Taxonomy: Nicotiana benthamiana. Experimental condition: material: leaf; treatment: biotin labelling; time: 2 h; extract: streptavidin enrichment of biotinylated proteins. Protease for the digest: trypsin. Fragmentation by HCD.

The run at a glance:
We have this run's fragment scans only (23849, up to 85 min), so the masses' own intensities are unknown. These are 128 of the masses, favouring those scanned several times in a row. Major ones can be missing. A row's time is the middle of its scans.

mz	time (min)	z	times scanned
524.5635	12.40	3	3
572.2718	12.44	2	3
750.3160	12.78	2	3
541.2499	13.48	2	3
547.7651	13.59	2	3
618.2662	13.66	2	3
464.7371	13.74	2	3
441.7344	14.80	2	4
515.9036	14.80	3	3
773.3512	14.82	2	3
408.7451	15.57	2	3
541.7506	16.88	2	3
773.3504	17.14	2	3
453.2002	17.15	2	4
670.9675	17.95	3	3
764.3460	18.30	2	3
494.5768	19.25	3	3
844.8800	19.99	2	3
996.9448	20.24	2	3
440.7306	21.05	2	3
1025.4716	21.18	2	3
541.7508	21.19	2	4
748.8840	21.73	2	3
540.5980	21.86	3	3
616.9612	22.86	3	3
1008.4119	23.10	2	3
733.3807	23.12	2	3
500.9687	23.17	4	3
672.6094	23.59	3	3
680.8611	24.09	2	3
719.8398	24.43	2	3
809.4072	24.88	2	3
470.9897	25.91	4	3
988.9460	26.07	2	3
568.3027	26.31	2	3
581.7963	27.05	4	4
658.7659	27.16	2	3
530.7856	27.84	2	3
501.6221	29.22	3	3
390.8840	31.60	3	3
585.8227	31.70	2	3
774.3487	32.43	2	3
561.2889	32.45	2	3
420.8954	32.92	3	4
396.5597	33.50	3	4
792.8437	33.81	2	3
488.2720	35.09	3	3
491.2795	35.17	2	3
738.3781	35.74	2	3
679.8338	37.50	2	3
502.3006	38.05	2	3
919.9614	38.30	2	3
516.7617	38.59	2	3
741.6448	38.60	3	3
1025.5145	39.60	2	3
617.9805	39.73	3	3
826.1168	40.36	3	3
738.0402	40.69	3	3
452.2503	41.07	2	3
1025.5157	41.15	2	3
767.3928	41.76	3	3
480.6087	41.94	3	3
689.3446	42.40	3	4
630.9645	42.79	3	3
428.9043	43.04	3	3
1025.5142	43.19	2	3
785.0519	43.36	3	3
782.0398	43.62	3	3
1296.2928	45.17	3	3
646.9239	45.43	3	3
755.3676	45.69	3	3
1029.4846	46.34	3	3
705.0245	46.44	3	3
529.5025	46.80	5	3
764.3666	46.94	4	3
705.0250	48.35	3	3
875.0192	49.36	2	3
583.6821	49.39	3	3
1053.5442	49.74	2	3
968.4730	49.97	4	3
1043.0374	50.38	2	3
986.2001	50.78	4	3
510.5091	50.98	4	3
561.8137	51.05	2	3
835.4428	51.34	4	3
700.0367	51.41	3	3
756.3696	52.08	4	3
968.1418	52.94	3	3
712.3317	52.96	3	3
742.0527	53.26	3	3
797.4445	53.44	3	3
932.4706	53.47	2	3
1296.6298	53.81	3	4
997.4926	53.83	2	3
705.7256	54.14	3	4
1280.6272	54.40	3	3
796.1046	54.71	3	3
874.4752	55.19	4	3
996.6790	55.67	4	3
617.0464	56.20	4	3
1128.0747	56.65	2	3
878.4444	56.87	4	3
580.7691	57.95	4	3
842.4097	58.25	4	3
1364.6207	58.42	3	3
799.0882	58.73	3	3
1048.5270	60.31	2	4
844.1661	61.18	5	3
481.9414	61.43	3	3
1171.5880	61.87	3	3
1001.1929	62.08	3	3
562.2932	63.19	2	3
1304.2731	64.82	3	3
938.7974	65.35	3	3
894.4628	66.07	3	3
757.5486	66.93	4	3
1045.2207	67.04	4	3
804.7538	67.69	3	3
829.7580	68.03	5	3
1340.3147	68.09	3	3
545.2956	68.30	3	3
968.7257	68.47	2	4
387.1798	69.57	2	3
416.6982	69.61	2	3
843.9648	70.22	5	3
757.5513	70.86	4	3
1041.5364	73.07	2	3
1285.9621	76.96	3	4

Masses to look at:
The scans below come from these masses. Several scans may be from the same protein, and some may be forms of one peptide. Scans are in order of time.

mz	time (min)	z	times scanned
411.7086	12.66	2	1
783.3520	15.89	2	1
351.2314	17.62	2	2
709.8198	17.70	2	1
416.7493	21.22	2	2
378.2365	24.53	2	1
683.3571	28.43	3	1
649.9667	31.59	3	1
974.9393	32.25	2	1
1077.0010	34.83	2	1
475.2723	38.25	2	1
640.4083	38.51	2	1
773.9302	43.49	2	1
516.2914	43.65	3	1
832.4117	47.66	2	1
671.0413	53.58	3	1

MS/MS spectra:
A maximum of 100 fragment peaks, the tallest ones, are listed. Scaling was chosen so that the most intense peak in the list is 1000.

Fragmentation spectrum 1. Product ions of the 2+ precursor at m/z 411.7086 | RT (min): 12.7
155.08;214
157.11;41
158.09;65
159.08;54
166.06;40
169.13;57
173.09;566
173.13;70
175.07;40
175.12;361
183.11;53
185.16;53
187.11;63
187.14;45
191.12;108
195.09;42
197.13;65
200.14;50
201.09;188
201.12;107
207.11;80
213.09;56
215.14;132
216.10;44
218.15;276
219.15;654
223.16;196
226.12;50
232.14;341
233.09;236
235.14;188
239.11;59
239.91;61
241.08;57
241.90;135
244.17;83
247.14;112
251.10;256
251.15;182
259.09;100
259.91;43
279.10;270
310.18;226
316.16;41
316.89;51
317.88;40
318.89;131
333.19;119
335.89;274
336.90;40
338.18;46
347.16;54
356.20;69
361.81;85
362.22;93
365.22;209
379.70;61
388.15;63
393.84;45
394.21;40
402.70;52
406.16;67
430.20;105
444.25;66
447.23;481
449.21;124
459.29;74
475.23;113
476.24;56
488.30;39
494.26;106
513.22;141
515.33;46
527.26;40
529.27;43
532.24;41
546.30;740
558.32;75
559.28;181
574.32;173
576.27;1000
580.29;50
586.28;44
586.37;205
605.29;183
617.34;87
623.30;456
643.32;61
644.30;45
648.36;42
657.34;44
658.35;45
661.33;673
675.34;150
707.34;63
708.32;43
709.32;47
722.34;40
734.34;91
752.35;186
Identified fragments: y(1) +R = 175.12 | y(2) +G = 232.14 | y(4) +QD = 475.23 | y(5) +T = 576.27 | y(6) +V = 675.34 | b(2) +FV = 247.14 | y(1)-H2O = 157.11 | y(1)-NH3 = 158.09 | a(2) = 219.15 | parent-H2O 2+ = 402.70
Candidate peptides:
1) FVTQDGR, probability 0.99
Source protein: COBRA-like protein (LOC104226511, A0A1U7WDU2, Nicotiana sylvestris)

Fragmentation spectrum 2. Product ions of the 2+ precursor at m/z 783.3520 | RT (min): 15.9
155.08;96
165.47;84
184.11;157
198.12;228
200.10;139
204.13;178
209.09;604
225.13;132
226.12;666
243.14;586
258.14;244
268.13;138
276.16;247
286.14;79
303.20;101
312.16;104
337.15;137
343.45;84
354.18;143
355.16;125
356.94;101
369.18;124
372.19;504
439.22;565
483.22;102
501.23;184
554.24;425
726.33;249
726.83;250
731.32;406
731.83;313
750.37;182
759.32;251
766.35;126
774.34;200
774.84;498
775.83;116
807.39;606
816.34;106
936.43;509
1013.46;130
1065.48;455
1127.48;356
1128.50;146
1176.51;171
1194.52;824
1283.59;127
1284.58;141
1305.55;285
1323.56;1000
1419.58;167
Identified fragments: y(2) +EK = 276.16 | y(3) +Y = 439.22 | y(4) +D = 554.24 | y(6) +PV = 750.37 | y(7) +G = 807.39 | y(8) +E = 936.43 | y(9) +E = 1065.48 | y(10) +E = 1194.52 | y(11) +E = 1323.56 | y(12) 2+ +K = 726.33 | b(2) +NK = 243.14 | b(3) +E = 372.19 | b(4) +E = 501.23 | b(6) +EE = 759.32 | b(7) +G = 816.34 | b(10) +PVD = 1127.48 | b(12) +YE = 1419.58 | y(2)-H2O = 258.14 | y(10)-H2O = 1176.51 | y(11)-H2O = 1305.55 | b(2)-H2O = 225.13 | b(2)-NH3 = 226.12 | b(3)-H2O = 354.18 | b(3)-NH3 = 355.16 | b(4)-H2O = 483.22 | a(6) = 731.32 | parent-H2O 2+ = 774.34 | parent-NH3 2+ = 774.84 | int(GP) = 155.08 | int(PVD) = 312.16 | y(12) 2+ isotope = 726.83
Candidate peptides:
1) NKEEEEGPVDYEK, probability 0.99
Source protein: Abscisic stress-ripening protein 2 (LOC104229871, A0A1U7WUB5, Nicotiana sylvestris)

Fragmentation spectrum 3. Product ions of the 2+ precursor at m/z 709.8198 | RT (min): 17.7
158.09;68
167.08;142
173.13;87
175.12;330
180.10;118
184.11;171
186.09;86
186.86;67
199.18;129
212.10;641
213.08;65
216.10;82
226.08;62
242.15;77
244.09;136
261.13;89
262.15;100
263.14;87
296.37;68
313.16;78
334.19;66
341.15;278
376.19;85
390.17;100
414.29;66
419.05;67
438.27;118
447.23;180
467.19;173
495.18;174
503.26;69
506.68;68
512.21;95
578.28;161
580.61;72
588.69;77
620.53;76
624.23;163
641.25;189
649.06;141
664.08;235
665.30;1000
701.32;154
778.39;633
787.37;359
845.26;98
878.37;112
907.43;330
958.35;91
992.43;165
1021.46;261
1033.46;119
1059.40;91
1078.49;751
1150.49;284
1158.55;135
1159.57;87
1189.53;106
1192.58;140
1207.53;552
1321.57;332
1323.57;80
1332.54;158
Identified fragments: y(1) +R = 175.12 | y(2) +S = 262.15 | y(3) +N = 376.19 | y(4) +A = 447.23 | y(5) +M = 578.28 | y(6) +S = 665.30 | y(7) +I = 778.39 | y(8) +E = 907.43 | y(9) +N = 1021.46 | y(10) +G = 1078.49 | y(11) +E = 1207.53 | y(12) +N = 1321.57 | b(2) +PN = 212.10 | b(3) +E = 341.15 | b(5) +GN = 512.21 | b(6) +E = 641.25 | y(1)-NH3 = 158.09 | y(11)-H2O = 1189.53 | b(5)-NH3 = 495.18 | b(6)-NH3 = 624.23 | a(2) = 184.11 | a(3) = 313.16 | parent-NH3 2+ = 701.32 | int(AN) = 186.09 | int(NE-CO) = 216.10 | int(NE-H2O) = 226.08 | int(NE) = 244.09
Candidate peptides:
1) PNEGNEISMANSR, probability 0.99
Source protein: Ribosomal protein L19 (LOC104224431, A0A1U7WJF7, Nicotiana sylvestris)

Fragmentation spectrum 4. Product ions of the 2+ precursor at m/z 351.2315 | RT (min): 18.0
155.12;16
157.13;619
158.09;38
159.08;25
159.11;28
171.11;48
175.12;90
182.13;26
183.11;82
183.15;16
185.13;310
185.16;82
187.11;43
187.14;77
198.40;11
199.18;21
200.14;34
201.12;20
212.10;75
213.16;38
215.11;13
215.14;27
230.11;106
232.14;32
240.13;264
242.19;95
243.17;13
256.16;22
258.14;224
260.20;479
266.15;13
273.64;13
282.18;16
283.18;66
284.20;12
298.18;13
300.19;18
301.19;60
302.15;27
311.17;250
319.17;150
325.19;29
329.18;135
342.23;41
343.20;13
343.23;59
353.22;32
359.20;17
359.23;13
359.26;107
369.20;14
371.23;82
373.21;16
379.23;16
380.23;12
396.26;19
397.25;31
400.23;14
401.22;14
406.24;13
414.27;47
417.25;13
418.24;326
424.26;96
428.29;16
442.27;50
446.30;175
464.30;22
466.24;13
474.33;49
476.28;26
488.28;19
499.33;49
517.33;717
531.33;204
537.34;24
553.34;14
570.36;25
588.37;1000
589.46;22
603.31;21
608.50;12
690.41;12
Identified fragments: y(2) +LK = 260.20 | y(3) +V = 359.26 | y(4) +S = 446.30 | y(5) +A = 517.33 | y(6) +A = 588.37 | b(2) +LA = 185.13 | b(3) +A = 256.16 | b(4) +S = 343.20 | b(5) +V = 442.27 | y(2)-H2O = 242.19 | y(2)-NH3 = 243.17 | y(4)-H2O = 428.29 | y(4)-NH3 2+ = 215.14 | y(5)-H2O = 499.33 | y(6)-H2O = 570.36 | b(4)-H2O = 325.19 | b(5)-H2O = 424.26 | b(6)-H2O = 537.34 | a(2) = 157.13 | a(5) = 414.27 | parent-H2O 2+ = 342.23 | int(AS) = 159.08 | int(SV-CO) = 159.11 | int(VL-CO) = 185.16 | int(SV) = 187.11 | int(AAS-H2O) = 212.10 | int(VL) = 213.16 | int(AAS) = 230.11 | int(ASV-H2O) = 240.13 | int(ASV) = 258.14 | int(SVL-H2O) = 282.18 | int(SVL) = 300.19 | int(AASV) = 329.18 | int(ASVL) = 371.23
Candidate peptides:
1) LAASVLK, probability 0.99
Source protein: Ribosomal protein L19 (LOC104224431, A0A1U7WJF7, Nicotiana sylvestris)

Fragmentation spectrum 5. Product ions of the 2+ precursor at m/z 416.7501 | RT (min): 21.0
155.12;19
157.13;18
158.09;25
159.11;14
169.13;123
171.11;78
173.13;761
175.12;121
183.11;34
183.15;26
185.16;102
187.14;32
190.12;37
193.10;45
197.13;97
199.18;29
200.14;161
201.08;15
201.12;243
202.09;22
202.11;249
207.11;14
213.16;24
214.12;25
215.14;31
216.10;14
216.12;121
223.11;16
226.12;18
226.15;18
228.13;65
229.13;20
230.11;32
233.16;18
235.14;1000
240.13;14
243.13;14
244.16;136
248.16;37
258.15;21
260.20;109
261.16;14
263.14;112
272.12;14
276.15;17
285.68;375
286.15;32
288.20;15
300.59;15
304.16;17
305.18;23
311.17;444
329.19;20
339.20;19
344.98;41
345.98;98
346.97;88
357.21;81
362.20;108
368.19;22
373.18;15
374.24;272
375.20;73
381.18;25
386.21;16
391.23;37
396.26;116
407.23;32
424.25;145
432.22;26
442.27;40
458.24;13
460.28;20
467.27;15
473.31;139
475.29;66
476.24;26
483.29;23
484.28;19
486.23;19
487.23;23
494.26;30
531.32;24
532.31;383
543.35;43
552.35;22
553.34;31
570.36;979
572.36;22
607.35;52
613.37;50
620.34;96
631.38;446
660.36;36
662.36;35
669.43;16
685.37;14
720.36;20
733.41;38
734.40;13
Identified fragments: y(2) +LK = 260.20 | y(3) +N = 374.24 | y(4) +V = 473.31 | y(5) +P = 570.36 | y(5) 2+ = 285.68 | y(6) +V = 669.43 | b(2) +YV = 263.14 | y(3)-NH3 = 357.21 | y(5)-NH3 = 553.34 | a(2) = 235.14 | int(PVN) = 311.17 | int(PVNL) = 424.25
Candidate peptides:
1) YVPVNLK, probability 0.98
Source protein: 50S ribosomal protein L15, chloroplastic (LOC104248610, A0A1U7YWT3, Nicotiana sylvestris)

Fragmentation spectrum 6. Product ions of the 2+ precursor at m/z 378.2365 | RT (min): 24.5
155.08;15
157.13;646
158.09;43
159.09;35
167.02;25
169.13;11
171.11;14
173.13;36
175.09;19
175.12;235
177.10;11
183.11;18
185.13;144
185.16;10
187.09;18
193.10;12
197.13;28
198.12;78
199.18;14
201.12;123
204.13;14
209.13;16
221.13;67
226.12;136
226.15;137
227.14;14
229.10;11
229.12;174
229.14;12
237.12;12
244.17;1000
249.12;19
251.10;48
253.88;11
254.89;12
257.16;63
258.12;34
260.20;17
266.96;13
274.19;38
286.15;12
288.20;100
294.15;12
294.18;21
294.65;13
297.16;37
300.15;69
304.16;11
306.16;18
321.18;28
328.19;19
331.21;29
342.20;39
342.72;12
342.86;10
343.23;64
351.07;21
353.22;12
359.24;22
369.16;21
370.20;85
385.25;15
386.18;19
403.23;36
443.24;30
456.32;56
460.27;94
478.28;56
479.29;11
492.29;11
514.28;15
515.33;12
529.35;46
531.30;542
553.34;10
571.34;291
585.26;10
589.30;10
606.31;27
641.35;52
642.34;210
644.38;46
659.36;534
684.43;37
Identified fragments: y(2) +PK = 244.17 | y(3) +V = 343.23 | y(4) +L = 456.32 | y(5) +D = 571.34 | y(6) +L = 684.43 | y(6) 2+ = 342.72 | b(2) +AL = 185.13 | b(3) +D = 300.15 | y(2)-H2O = 226.15 | y(2)-NH3 = 227.14 | y(5)-H2O = 553.34 | a(2) = 157.13 | int(DLV) = 328.19 | int(LDL) = 342.20
Candidate peptides:
1) ALDLVPK, probability 0.99
Source protein: Fructose-1,6-bisphosphatase, cytosolic (LOC107807379, A0A1S4BE66, Nicotiana tabacum)

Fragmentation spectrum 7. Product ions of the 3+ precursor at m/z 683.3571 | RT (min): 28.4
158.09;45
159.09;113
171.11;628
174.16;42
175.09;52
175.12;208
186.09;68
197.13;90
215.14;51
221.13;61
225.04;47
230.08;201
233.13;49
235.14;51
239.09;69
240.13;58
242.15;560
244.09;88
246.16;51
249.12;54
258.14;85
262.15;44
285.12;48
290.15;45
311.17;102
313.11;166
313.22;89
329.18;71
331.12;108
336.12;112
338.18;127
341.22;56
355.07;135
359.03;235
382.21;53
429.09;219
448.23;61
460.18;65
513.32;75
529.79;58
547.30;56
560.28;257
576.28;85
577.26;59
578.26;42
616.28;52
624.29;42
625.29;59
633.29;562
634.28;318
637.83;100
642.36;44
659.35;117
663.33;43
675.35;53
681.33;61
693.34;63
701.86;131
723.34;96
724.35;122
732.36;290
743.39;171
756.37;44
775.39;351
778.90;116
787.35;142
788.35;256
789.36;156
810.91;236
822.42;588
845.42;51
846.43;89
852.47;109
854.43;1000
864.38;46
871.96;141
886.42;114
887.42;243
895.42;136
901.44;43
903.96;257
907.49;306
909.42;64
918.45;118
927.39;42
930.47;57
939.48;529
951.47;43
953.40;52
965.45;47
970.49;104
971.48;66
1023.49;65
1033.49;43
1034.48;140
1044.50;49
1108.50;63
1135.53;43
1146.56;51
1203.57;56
Identified fragments: y(1) +R = 175.12 | y(2) +S = 262.15 | y(9) 2+ = 529.79 | y(11) 2+ +SE = 637.83 | y(12) 2+ +Q = 701.86 | y(13) 2+ +F = 775.39 | y(14) 2+ +A = 810.91 | y(15) 2+ +S = 854.43 | y(16) 2+ +V = 903.96 | y(17) 2+ +A = 939.48 | b(2) +AV = 171.11 | b(3) +A = 242.15 | b(4) +V = 341.22 | y(1)-NH3 = 158.09 | y(12)-NH3 2+ = 693.34 | y(13)-CH4SO 2+ = 743.39 | y(15)-CH4SO 2+ = 822.42 | y(15)-H2O 2+ = 845.42 | y(16)-CH4SO 2+ = 871.96 | y(17)-CH4SO 2+ = 907.49 | y(17)-H2O 2+ = 930.47 | a(4) = 313.22 | int(AVS-H2O) = 240.13 | int(AVS) = 258.14 | int(AVSA) = 329.18
Candidate peptides:
1) AVAVSAFQSETPRPVM[+15.9949]VSR, probability 0.99
Source protein: Translocase of chloroplast (LOC104228558, A0A1U7WHA4, Nicotiana sylvestris)
Further peaks fit a co-eluting peptide: DNTFVYM[+15.9949]C[+57.0215]GLK, 2+, precursor 682.30. Ions: b(2) = 230.08 | b(3) = 331.12 | b(5) = 577.26 | y(5) = 624.29 | y(6) = 787.35

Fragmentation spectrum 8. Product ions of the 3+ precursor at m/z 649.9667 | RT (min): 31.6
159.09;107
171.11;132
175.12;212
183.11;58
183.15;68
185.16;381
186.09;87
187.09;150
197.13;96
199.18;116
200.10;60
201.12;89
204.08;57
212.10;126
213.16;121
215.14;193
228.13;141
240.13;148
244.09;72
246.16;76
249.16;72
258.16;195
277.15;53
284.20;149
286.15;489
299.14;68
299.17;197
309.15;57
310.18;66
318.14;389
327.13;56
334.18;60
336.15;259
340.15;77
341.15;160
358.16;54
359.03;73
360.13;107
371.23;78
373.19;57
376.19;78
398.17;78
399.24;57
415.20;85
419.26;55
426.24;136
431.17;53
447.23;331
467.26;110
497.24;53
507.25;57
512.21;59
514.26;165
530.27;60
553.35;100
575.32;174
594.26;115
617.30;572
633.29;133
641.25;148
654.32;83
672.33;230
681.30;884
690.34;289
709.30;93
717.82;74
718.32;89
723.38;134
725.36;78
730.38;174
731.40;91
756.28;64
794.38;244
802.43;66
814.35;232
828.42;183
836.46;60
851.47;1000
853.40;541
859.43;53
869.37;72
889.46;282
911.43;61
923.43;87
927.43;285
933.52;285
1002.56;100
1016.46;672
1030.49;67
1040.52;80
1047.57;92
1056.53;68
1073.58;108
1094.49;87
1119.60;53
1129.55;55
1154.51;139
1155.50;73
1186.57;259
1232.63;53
Compared with scan 3, this peptide measures about 529.25 Da heavier. The peaks in common include scan 3's y(1), y(3) and y(4).
Identified fragments: y(1) +R = 175.12 | y(3) +NS = 376.19 | y(4) +A = 447.23 | y(5) +M[+15.9949] = 594.26 | y(6) +S = 681.30 | y(7) +I = 794.38 | y(8) +E = 923.43 | y(10) +GN = 1094.49 | y(13) 2+ +PNE = 717.82 | b(2) +VW = 286.15 | b(3) +L = 399.24 | b(4) +D = 514.26 | b(6) +PN = 725.36 | b(8) +EG = 911.43 | b(10) +NE = 1154.51 | y(5)-CH4SO = 530.27 | y(6)-CH4SO = 617.30 | y(7)-CH4SO = 730.38 | y(8)-CH4SO = 859.43 | y(10)-CH4SO = 1030.49 | y(13)-NH3 2+ = 709.30 | a(2) = 258.16 | int(DPN) = 327.13 | int(PNE) = 341.15 | int(PNEG) = 398.17 | int(WLD) = 415.20 | int(PNEGNE) = 641.25 | immonium W = 159.09 | y(13) 2+ isotope = 718.32
Candidate peptides:
1) VWLDPNEGNEISM[+15.9949]ANSR, probability 0.99
Source protein: Ribosomal protein L19 (LOC104224431, A0A1U7WJF7, Nicotiana sylvestris)

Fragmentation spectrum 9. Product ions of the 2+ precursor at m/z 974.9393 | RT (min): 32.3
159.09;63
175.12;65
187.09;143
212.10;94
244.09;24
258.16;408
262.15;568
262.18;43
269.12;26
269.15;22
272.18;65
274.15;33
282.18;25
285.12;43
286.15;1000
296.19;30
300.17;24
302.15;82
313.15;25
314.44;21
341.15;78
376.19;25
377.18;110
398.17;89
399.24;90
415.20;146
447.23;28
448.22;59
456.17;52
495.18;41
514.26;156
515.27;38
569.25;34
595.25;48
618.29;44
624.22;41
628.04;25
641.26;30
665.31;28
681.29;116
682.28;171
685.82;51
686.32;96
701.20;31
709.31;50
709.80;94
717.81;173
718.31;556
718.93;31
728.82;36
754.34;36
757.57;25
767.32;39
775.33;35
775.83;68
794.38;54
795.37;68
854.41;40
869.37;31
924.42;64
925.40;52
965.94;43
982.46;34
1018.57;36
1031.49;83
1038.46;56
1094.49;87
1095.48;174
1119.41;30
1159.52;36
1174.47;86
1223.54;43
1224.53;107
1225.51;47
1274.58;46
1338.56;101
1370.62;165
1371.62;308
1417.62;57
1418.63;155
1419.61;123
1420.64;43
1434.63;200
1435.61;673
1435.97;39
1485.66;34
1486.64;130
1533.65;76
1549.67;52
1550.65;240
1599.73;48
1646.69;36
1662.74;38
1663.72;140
Against scan 8, the neutral mass is about 0.99 Da heavier. Recurring here: that scan's b(2), b(3), b(4) and y(1). Moved by the same mass: scan 8's y(3) to 377.18, y(4) to 448.22, y(5) to 595.25, y(6) to 682.28, y(7) to 795.37.
Identified fragments: y(1) +R = 175.12 | y(2) +S = 262.15 | y(3) +N[+0.9840] = 377.18 | y(4) +A = 448.22 | y(5) +M[+15.9949] = 595.25 | y(6) +S = 682.28 | y(7) +I = 795.37 | y(8) +E = 924.42 | y(9) +N = 1038.46 | y(10) +G = 1095.48 | y(11) +E = 1224.53 | y(12) +N = 1338.56 | y(13) +P = 1435.61 | y(13) 2+ = 718.31 | y(14) +D = 1550.65 | y(14) 2+ = 775.83 | y(15) +L = 1663.72 | y(16) 2+ +W = 925.40 | b(2) +VW = 286.15 | b(3) +L = 399.24 | b(4) +D = 514.26 | b(7) +PNE = 854.41 | y(6)-CH4SO = 618.29 | y(13)-CH4SO = 1371.62 | y(13)-H2O = 1417.62 | y(13)-CH4SO 2+ = 686.32 | y(13)-H2O 2+ = 709.31 | y(13)-NH3 2+ = 709.80 | y(14)-CH4SO = 1486.64 | y(14)-NH3 2+ = 767.32 | y(15)-CH4SO = 1599.73 | y(15)-NH3 = 1646.69 | a(2) = 258.16 | parent-H2O 2+ = 965.94 | int(PN) = 212.10 | int(NE) = 244.09 | int(WL-CO) = 272.18 | int(WL) = 300.17 | int(PNE) = 341.15 | int(PNEG) = 398.17 | int(WLD) = 415.20 | int(DPNE) = 456.17 | immonium W = 159.09
Candidate peptides:
1) VWLDPNEGNEISM[+15.9949]AN[+0.9840]SR, probability 0.99
Source protein: Ribosomal protein L19 (LOC104224431, A0A1U7WJF7, Nicotiana sylvestris)

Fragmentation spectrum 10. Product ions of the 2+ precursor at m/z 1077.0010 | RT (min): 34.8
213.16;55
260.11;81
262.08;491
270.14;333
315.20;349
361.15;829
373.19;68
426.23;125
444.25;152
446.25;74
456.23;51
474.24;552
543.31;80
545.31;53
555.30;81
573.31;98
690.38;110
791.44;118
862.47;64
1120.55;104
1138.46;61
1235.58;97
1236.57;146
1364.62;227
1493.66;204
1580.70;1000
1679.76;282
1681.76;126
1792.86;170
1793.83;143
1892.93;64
Identified fragments: y(3) +PAK = 315.20 | y(4) +E = 444.25 | y(5) +V = 543.31 | y(6) +F = 690.38 | y(7) +T = 791.44 | y(8) +A = 862.47 | y(10) +EE = 1120.55 | y(11) +D = 1235.58 | y(12) +E = 1364.62 | y(13) +E = 1493.66 | y(14) +S = 1580.70 | y(15) +V = 1679.76 | y(16) +L = 1792.86 | b(2) +TC[+57.0215] = 262.08 | b(3) +V = 361.15 | b(4) +L = 474.24 | b(5) +V = 573.31 | y(4)-H2O = 426.23 | b(4)-H2O = 456.23 | b(5)-H2O = 555.30 | a(4) = 446.25 | int(VL) = 213.16 | int(C[+57.0215]V) = 260.11 | int(C[+57.0215]VL) = 373.19 | y(11) isotope = 1236.57
Candidate peptides:
1) TC[+57.0215]VLVSEEDEEATFVEPAK, probability 0.99
Source protein: a variant or close relative of Fructose-1,6-bisphosphatase, cytosolic (LOC107807379, A0A1S4BE66, Nicotiana tabacum)

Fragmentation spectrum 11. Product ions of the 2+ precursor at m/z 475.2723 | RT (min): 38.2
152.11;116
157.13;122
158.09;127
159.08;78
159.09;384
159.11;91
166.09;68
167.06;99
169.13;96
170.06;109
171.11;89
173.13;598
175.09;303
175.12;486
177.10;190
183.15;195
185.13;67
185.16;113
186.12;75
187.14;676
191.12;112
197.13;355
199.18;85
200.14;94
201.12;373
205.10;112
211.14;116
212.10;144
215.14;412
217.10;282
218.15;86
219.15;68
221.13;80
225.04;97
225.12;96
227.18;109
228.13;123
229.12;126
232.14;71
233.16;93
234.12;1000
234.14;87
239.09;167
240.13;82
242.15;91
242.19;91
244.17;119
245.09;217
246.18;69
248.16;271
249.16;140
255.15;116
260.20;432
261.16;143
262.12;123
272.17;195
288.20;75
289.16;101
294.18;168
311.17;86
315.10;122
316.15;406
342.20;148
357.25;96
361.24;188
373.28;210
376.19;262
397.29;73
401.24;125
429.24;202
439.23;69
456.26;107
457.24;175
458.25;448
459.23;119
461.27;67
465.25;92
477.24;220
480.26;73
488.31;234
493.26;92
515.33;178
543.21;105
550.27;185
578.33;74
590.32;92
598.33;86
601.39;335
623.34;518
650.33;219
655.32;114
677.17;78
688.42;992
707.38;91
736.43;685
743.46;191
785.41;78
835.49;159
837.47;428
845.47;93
Identified fragments: y(2) +LK = 260.20 | y(3) +I = 373.28 | y(4) +D = 488.31 | y(5) +L = 601.39 | y(6) +S = 688.42 | y(7) +F = 835.49 | b(2) +NF = 262.12 | y(2)-H2O = 242.19 | b(2)-NH3 = 245.09 | a(2) = 234.12
Candidate peptides:
1) NFSLDILK, probability 0.99
Source protein: Allene oxide synthase-like (LOC104240393, A0A1U7Y426, Nicotiana sylvestris)

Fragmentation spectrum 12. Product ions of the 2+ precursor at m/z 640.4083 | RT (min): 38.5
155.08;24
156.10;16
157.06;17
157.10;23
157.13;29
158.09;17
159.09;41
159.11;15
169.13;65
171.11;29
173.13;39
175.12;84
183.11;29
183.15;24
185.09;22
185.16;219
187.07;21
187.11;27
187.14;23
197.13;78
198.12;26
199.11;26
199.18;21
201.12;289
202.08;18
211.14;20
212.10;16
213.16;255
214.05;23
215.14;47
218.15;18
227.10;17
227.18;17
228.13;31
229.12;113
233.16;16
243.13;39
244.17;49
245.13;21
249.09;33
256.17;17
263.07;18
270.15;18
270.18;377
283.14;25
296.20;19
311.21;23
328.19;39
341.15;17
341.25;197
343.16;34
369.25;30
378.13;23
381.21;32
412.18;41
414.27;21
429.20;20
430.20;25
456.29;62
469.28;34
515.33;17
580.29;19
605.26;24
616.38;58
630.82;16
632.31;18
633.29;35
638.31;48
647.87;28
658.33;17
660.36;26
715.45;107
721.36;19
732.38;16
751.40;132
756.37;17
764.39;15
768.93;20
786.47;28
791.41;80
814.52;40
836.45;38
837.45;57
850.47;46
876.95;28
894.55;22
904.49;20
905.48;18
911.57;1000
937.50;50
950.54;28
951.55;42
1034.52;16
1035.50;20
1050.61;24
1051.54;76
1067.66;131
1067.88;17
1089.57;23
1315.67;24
Identified fragments: y(1) +R = 175.12 | y(4) +VQL = 515.33 | y(5) +T = 616.38 | y(6) +V = 715.45 | y(7) +V = 814.52 | y(8) +P = 911.57 | y(8) 2+ = 456.29 | y(10) +GV = 1067.66 | b(2) +LV = 213.16 | b(3) +G = 270.18 | b(4) +V = 369.25 | y(1)-NH3 = 158.09 | y(8)-NH3 = 894.55 | y(10)-NH3 = 1050.61 | a(2) = 185.16 | a(4) = 341.25 | int(VG) = 157.10 | int(VP-CO) = 169.13 | int(VT-CO) = 173.13 | int(VT-H2O) = 183.11 | int(VP) = 197.13 | int(VT) = 201.12 | int(VQ) = 228.13 | int(VGV) = 256.17 | int(VPV) = 296.20
Candidate peptides:
1) LVGVPVVTVQLR, probability 0.99
Source protein: Zeta-carotene desaturase (LOC104239912, A0A1U7XTJ9, Nicotiana sylvestris)

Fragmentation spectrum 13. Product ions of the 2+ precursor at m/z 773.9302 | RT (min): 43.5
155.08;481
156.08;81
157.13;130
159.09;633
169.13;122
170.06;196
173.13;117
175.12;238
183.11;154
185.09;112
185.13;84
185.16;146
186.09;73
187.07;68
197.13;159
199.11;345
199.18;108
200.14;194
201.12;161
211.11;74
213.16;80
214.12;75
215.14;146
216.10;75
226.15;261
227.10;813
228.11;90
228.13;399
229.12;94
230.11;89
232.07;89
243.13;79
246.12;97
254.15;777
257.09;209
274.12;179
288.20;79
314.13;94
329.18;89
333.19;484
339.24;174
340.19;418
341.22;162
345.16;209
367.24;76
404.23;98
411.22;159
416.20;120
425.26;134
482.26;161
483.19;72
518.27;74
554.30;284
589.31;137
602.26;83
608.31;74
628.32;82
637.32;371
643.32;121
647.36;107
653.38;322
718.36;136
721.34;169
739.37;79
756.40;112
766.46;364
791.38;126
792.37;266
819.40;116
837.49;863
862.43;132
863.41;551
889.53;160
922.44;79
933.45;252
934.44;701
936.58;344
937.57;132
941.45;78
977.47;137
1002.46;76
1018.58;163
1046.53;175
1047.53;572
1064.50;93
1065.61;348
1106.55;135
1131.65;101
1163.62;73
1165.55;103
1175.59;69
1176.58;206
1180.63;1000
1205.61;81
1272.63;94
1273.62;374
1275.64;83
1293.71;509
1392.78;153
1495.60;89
Identified fragments: y(1) +R = 175.12 | y(2) +L = 288.20 | y(3) +H = 425.26 | y(4) +E = 554.30 | y(5) +V = 653.38 | y(6) +L = 766.46 | y(7) +A = 837.49 | y(8) +V = 936.58 | y(9) +E = 1065.61 | y(10) +D = 1180.63 | y(11) +I = 1293.71 | y(11) 2+ = 647.36 | y(12) +V = 1392.78 | b(2) +GP = 155.08 | b(3) +V = 254.15 | b(4) +I = 367.24 | b(5) +D = 482.26 | y(10)-NH3 = 1163.62 | a(3) = 226.15 | a(4) = 339.24
Candidate peptides:
1) GPVIDEVALVEHLR, probability 0.99
Source protein: glycerate dehydrogenase (LOC104231464, A0A1U7X7A4, Nicotiana sylvestris)
Further peaks fit a co-eluting peptide: WSPELAAAC[+57.0215]EVWK, 2+, precursor 773.87. Ions: b(2) = 274.12 | y(2) = 333.19 | y(6) = 792.37 | y(7) = 863.41 | y(8) = 934.44 | y(9) = 1047.53 | y(11) = 1273.62

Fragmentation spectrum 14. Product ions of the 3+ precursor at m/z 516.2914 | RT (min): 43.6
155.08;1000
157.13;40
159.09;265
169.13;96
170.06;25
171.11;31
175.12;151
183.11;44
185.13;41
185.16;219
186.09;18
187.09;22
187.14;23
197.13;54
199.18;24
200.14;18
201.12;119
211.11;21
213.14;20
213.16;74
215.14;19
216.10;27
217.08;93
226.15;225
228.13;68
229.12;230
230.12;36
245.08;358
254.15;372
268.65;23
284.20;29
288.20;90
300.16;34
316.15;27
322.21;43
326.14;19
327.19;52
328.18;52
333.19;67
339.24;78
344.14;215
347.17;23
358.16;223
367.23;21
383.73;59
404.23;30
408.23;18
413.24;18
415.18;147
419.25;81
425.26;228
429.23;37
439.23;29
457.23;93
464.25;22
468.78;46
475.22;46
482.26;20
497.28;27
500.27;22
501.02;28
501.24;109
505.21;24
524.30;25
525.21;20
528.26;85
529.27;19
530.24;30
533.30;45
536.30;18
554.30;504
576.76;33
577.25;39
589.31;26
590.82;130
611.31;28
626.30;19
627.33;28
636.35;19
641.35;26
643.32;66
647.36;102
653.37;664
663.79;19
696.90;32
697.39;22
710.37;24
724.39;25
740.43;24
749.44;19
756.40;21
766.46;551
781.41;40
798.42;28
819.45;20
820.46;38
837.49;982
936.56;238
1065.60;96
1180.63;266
The same neutral mass as scan 13, in a different charge state and at about the same time. The peaks in common include that scan's y(4), y(5), y(6), y(7), y(8), y(9), y(10) and y(11) 2+.
Identified fragments: y(1) +R = 175.12 | y(2) +L = 288.20 | y(3) +H = 425.26 | y(3) 2+ = 213.14 | y(4) +E = 554.30 | y(5) +V = 653.37 | y(5) 2+ = 327.19 | y(6) +L = 766.46 | y(6) 2+ = 383.73 | y(7) +A = 837.49 | y(7) 2+ = 419.25 | y(8) +V = 936.56 | y(8) 2+ = 468.78 | y(9) +E = 1065.60 | y(9) 2+ = 533.30 | y(10) +D = 1180.63 | y(10) 2+ = 590.82 | y(11) 2+ +I = 647.36 | y(12) 2+ +V = 696.90 | y(13) 3+ +P = 497.28 | b(2) +GP = 155.08 | b(3) +V = 254.15 | b(4) +I = 367.23 | b(5) +D = 482.26 | b(6) +E = 611.31 | b(7) +V = 710.37 | b(8) +A = 781.41 | y(3)-NH3 = 408.23 | y(4)-H2O = 536.30 | y(4)-H2O 2+ = 268.65 | y(5)-NH3 = 636.35 | y(6)-NH3 = 749.44 | y(7)-NH3 = 820.46 | y(9)-H2O 2+ = 524.30 | b(5)-H2O = 464.25 | a(3) = 226.15 | a(4) = 339.24 | int(AL-CO) = 157.13 | int(PV-CO) = 169.13 | int(VA) = 171.11 | int(AL) = 185.13 | int(VI-CO) = 185.16 | int(PV) = 197.13 | int(ID-CO) = 201.12 | int(VI) = 213.16 | int(DE-CO) = 217.08 | int(ID) = 229.12 | int(DE) = 245.08 | int(VAL) = 284.20 | int(EVA) = 300.16 | int(VID) = 328.18 | int(DEV) = 344.14 | int(IDE) = 358.16 | int(EVAL) = 413.24 | int(DEVA) = 415.18 | int(VIDE) = 457.23
Candidate peptides:
1) GPVIDEVALVEHLR, probability 0.99
Source protein: glycerate dehydrogenase (LOC104231464, A0A1U7X7A4, Nicotiana sylvestris)

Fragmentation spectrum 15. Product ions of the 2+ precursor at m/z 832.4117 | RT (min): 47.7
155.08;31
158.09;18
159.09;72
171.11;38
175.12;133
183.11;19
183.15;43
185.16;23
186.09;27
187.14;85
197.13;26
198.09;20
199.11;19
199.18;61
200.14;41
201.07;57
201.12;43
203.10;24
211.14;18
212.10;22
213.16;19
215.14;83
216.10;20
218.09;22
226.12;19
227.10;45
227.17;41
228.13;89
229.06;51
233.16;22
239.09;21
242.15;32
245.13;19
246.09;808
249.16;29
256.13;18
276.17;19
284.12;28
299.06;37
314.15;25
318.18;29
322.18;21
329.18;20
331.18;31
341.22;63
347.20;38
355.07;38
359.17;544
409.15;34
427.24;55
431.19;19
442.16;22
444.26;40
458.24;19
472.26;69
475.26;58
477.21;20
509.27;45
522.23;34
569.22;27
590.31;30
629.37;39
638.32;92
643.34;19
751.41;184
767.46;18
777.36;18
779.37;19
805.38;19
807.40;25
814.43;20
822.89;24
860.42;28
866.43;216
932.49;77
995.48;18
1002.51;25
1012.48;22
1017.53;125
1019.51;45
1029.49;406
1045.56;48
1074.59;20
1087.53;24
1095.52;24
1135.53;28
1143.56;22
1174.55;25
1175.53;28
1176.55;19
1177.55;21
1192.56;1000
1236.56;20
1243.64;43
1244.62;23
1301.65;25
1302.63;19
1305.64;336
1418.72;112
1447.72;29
Identified fragments: y(1) +R = 175.12 | y(2) +T = 276.17 | y(3) +A = 347.20 | y(4) +Q = 475.26 | y(5) +Y = 638.32 | y(6) +L = 751.41 | y(7) +D = 866.43 | y(8) +Y = 1029.49 | y(9) +Y = 1192.56 | y(10) +I = 1305.64 | y(11) +L = 1418.72 | b(2) +MN = 246.09 | b(3) +L = 359.17 | b(4) +I = 472.26 | y(1)-NH3 = 158.09 | y(4)-NH3 = 458.24 | y(9)-H2O = 1174.55 | y(9)-NH3 = 1175.53 | b(2)-NH3 = 229.06 | a(2) = 218.09 | a(3) = 331.18 | a(4) = 444.26 | int(LI-CO) = 199.18 | int(NL-CO) = 200.14 | int(LI) = 227.17 | int(NL) = 228.13 | int(NLI) = 341.22 | int(YYD) = 442.16
Candidate peptides:
1) MNLIYYDLYQATR, probability 0.99
Source protein: glycerate dehydrogenase (LOC104231464, A0A1U7X7A4, Nicotiana sylvestris)

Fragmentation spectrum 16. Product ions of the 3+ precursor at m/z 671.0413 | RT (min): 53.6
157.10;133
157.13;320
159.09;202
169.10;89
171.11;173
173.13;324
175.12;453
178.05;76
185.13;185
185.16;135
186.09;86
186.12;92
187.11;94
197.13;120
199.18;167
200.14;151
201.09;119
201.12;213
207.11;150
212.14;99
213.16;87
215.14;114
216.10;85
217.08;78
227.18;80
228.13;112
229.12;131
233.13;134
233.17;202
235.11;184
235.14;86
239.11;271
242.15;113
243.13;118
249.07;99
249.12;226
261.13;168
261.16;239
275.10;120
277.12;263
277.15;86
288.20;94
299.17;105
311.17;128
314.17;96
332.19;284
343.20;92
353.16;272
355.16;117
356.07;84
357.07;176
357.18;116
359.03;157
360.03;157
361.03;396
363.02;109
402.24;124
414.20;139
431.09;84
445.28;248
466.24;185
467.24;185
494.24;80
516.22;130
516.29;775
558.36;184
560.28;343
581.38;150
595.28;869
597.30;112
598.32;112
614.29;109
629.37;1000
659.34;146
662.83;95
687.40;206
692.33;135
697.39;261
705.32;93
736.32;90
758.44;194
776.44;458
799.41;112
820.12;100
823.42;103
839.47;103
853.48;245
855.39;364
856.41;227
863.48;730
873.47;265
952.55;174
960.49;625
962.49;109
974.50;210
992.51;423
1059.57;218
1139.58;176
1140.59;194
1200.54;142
Identified fragments: y(2) +NK = 261.16 | y(3) +A = 332.19 | y(4) +I = 445.28 | y(5) +I = 558.36 | y(6) +E = 687.40 | y(7) +A = 758.44 | y(8) +D = 873.47 | y(9) +S = 960.49 | y(10) +V = 1059.57 | b(2) +AL = 185.13 | b(3) +G = 242.15 | b(4) +D = 357.18 | b(6) +QL = 598.32 | b(7) +V = 697.39 | b(9) +VG = 853.48 | b(10) +V = 952.55 | a(2) = 157.13 | int(IAN) = 299.17 | int(AEI) = 314.17 | int(GVVS) = 343.20
Candidate peptides:
1) ALGDQLVVGVVSDAEIIANK, probability 0.99
Source protein: Ethanolamine-phosphate cytidylyltransferase (LOC104247382, A0A1U7YR35, Nicotiana sylvestris)

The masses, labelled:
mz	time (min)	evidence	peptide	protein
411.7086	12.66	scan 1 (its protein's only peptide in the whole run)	FVTQDGR	COBRA-like protein (A0A1U7WDU2) (rests on one peptide)
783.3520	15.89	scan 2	NKEEEEGPVDYEK	Abscisic stress-ripening protein 2 (A0A1U7WUB5)
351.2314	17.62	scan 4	LAASVLK	Ribosomal protein L19 (A0A1U7WJF7)
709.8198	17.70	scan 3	PNEGNEISMANSR	Ribosomal protein L19 (A0A1U7WJF7)
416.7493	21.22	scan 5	YVPVNLK	50S ribosomal protein L15, chloroplastic (A0A1U7YWT3)
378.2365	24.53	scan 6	ALDLVPK	Fructose-1,6-bisphosphatase, cytosolic (A0A1S4BE66)
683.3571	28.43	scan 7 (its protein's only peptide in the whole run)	AVAVSAFQSETPRPVM[+15.9949]VSR	Translocase of chloroplast (A0A1U7WHA4) (rests on one peptide)
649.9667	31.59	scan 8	VWLDPNEGNEISM[+15.9949]ANSR	Ribosomal protein L19 (A0A1U7WJF7)
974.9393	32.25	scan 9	VWLDPNEGNEISM[+15.9949]AN[+0.9840]SR	Ribosomal protein L19 (A0A1U7WJF7)
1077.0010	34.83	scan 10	TC[+57.0215]VLVSEEDEEATFVEPAK	a variant or close relative of Fructose-1,6-bisphosphatase, cytosolic (A0A1S4BE66)
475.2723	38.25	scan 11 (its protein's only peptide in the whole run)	NFSLDILK	Allene oxide synthase-like (A0A1U7Y426) (rests on one peptide)
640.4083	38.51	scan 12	LVGVPVVTVQLR	Zeta-carotene desaturase (A0A1U7XTJ9)
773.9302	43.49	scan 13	GPVIDEVALVEHLR	glycerate dehydrogenase (A0A1U7X7A4)
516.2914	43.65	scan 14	GPVIDEVALVEHLR	glycerate dehydrogenase (A0A1U7X7A4)
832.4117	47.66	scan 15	MNLIYYDLYQATR	glycerate dehydrogenase (A0A1U7X7A4)
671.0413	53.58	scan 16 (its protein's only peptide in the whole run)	ALGDQLVVGVVSDAEIIANK	Ethanolamine-phosphate cytidylyltransferase (A0A1U7YR35) (rests on one peptide)

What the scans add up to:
- Scans 3, 4, 8 and 9: 3 peptides of Ribosomal protein L19 (LOC104224431, A0A1U7WJF7, Nicotiana sylvestris). These scans cover residues 10-16 and 22-38 of its 214 residues.
- Scans 6 and 10: 2 peptides of Fructose-1,6-bisphosphatase, cytosolic (LOC107807379, A0A1S4BE66, Nicotiana tabacum) or of its close relatives.
- Scans 13, 14 and 15: 2 peptides of glycerate dehydrogenase (LOC104231464, A0A1U7X7A4, Nicotiana sylvestris). These scans cover residues 190-202 and 274-287 of its 386 residues.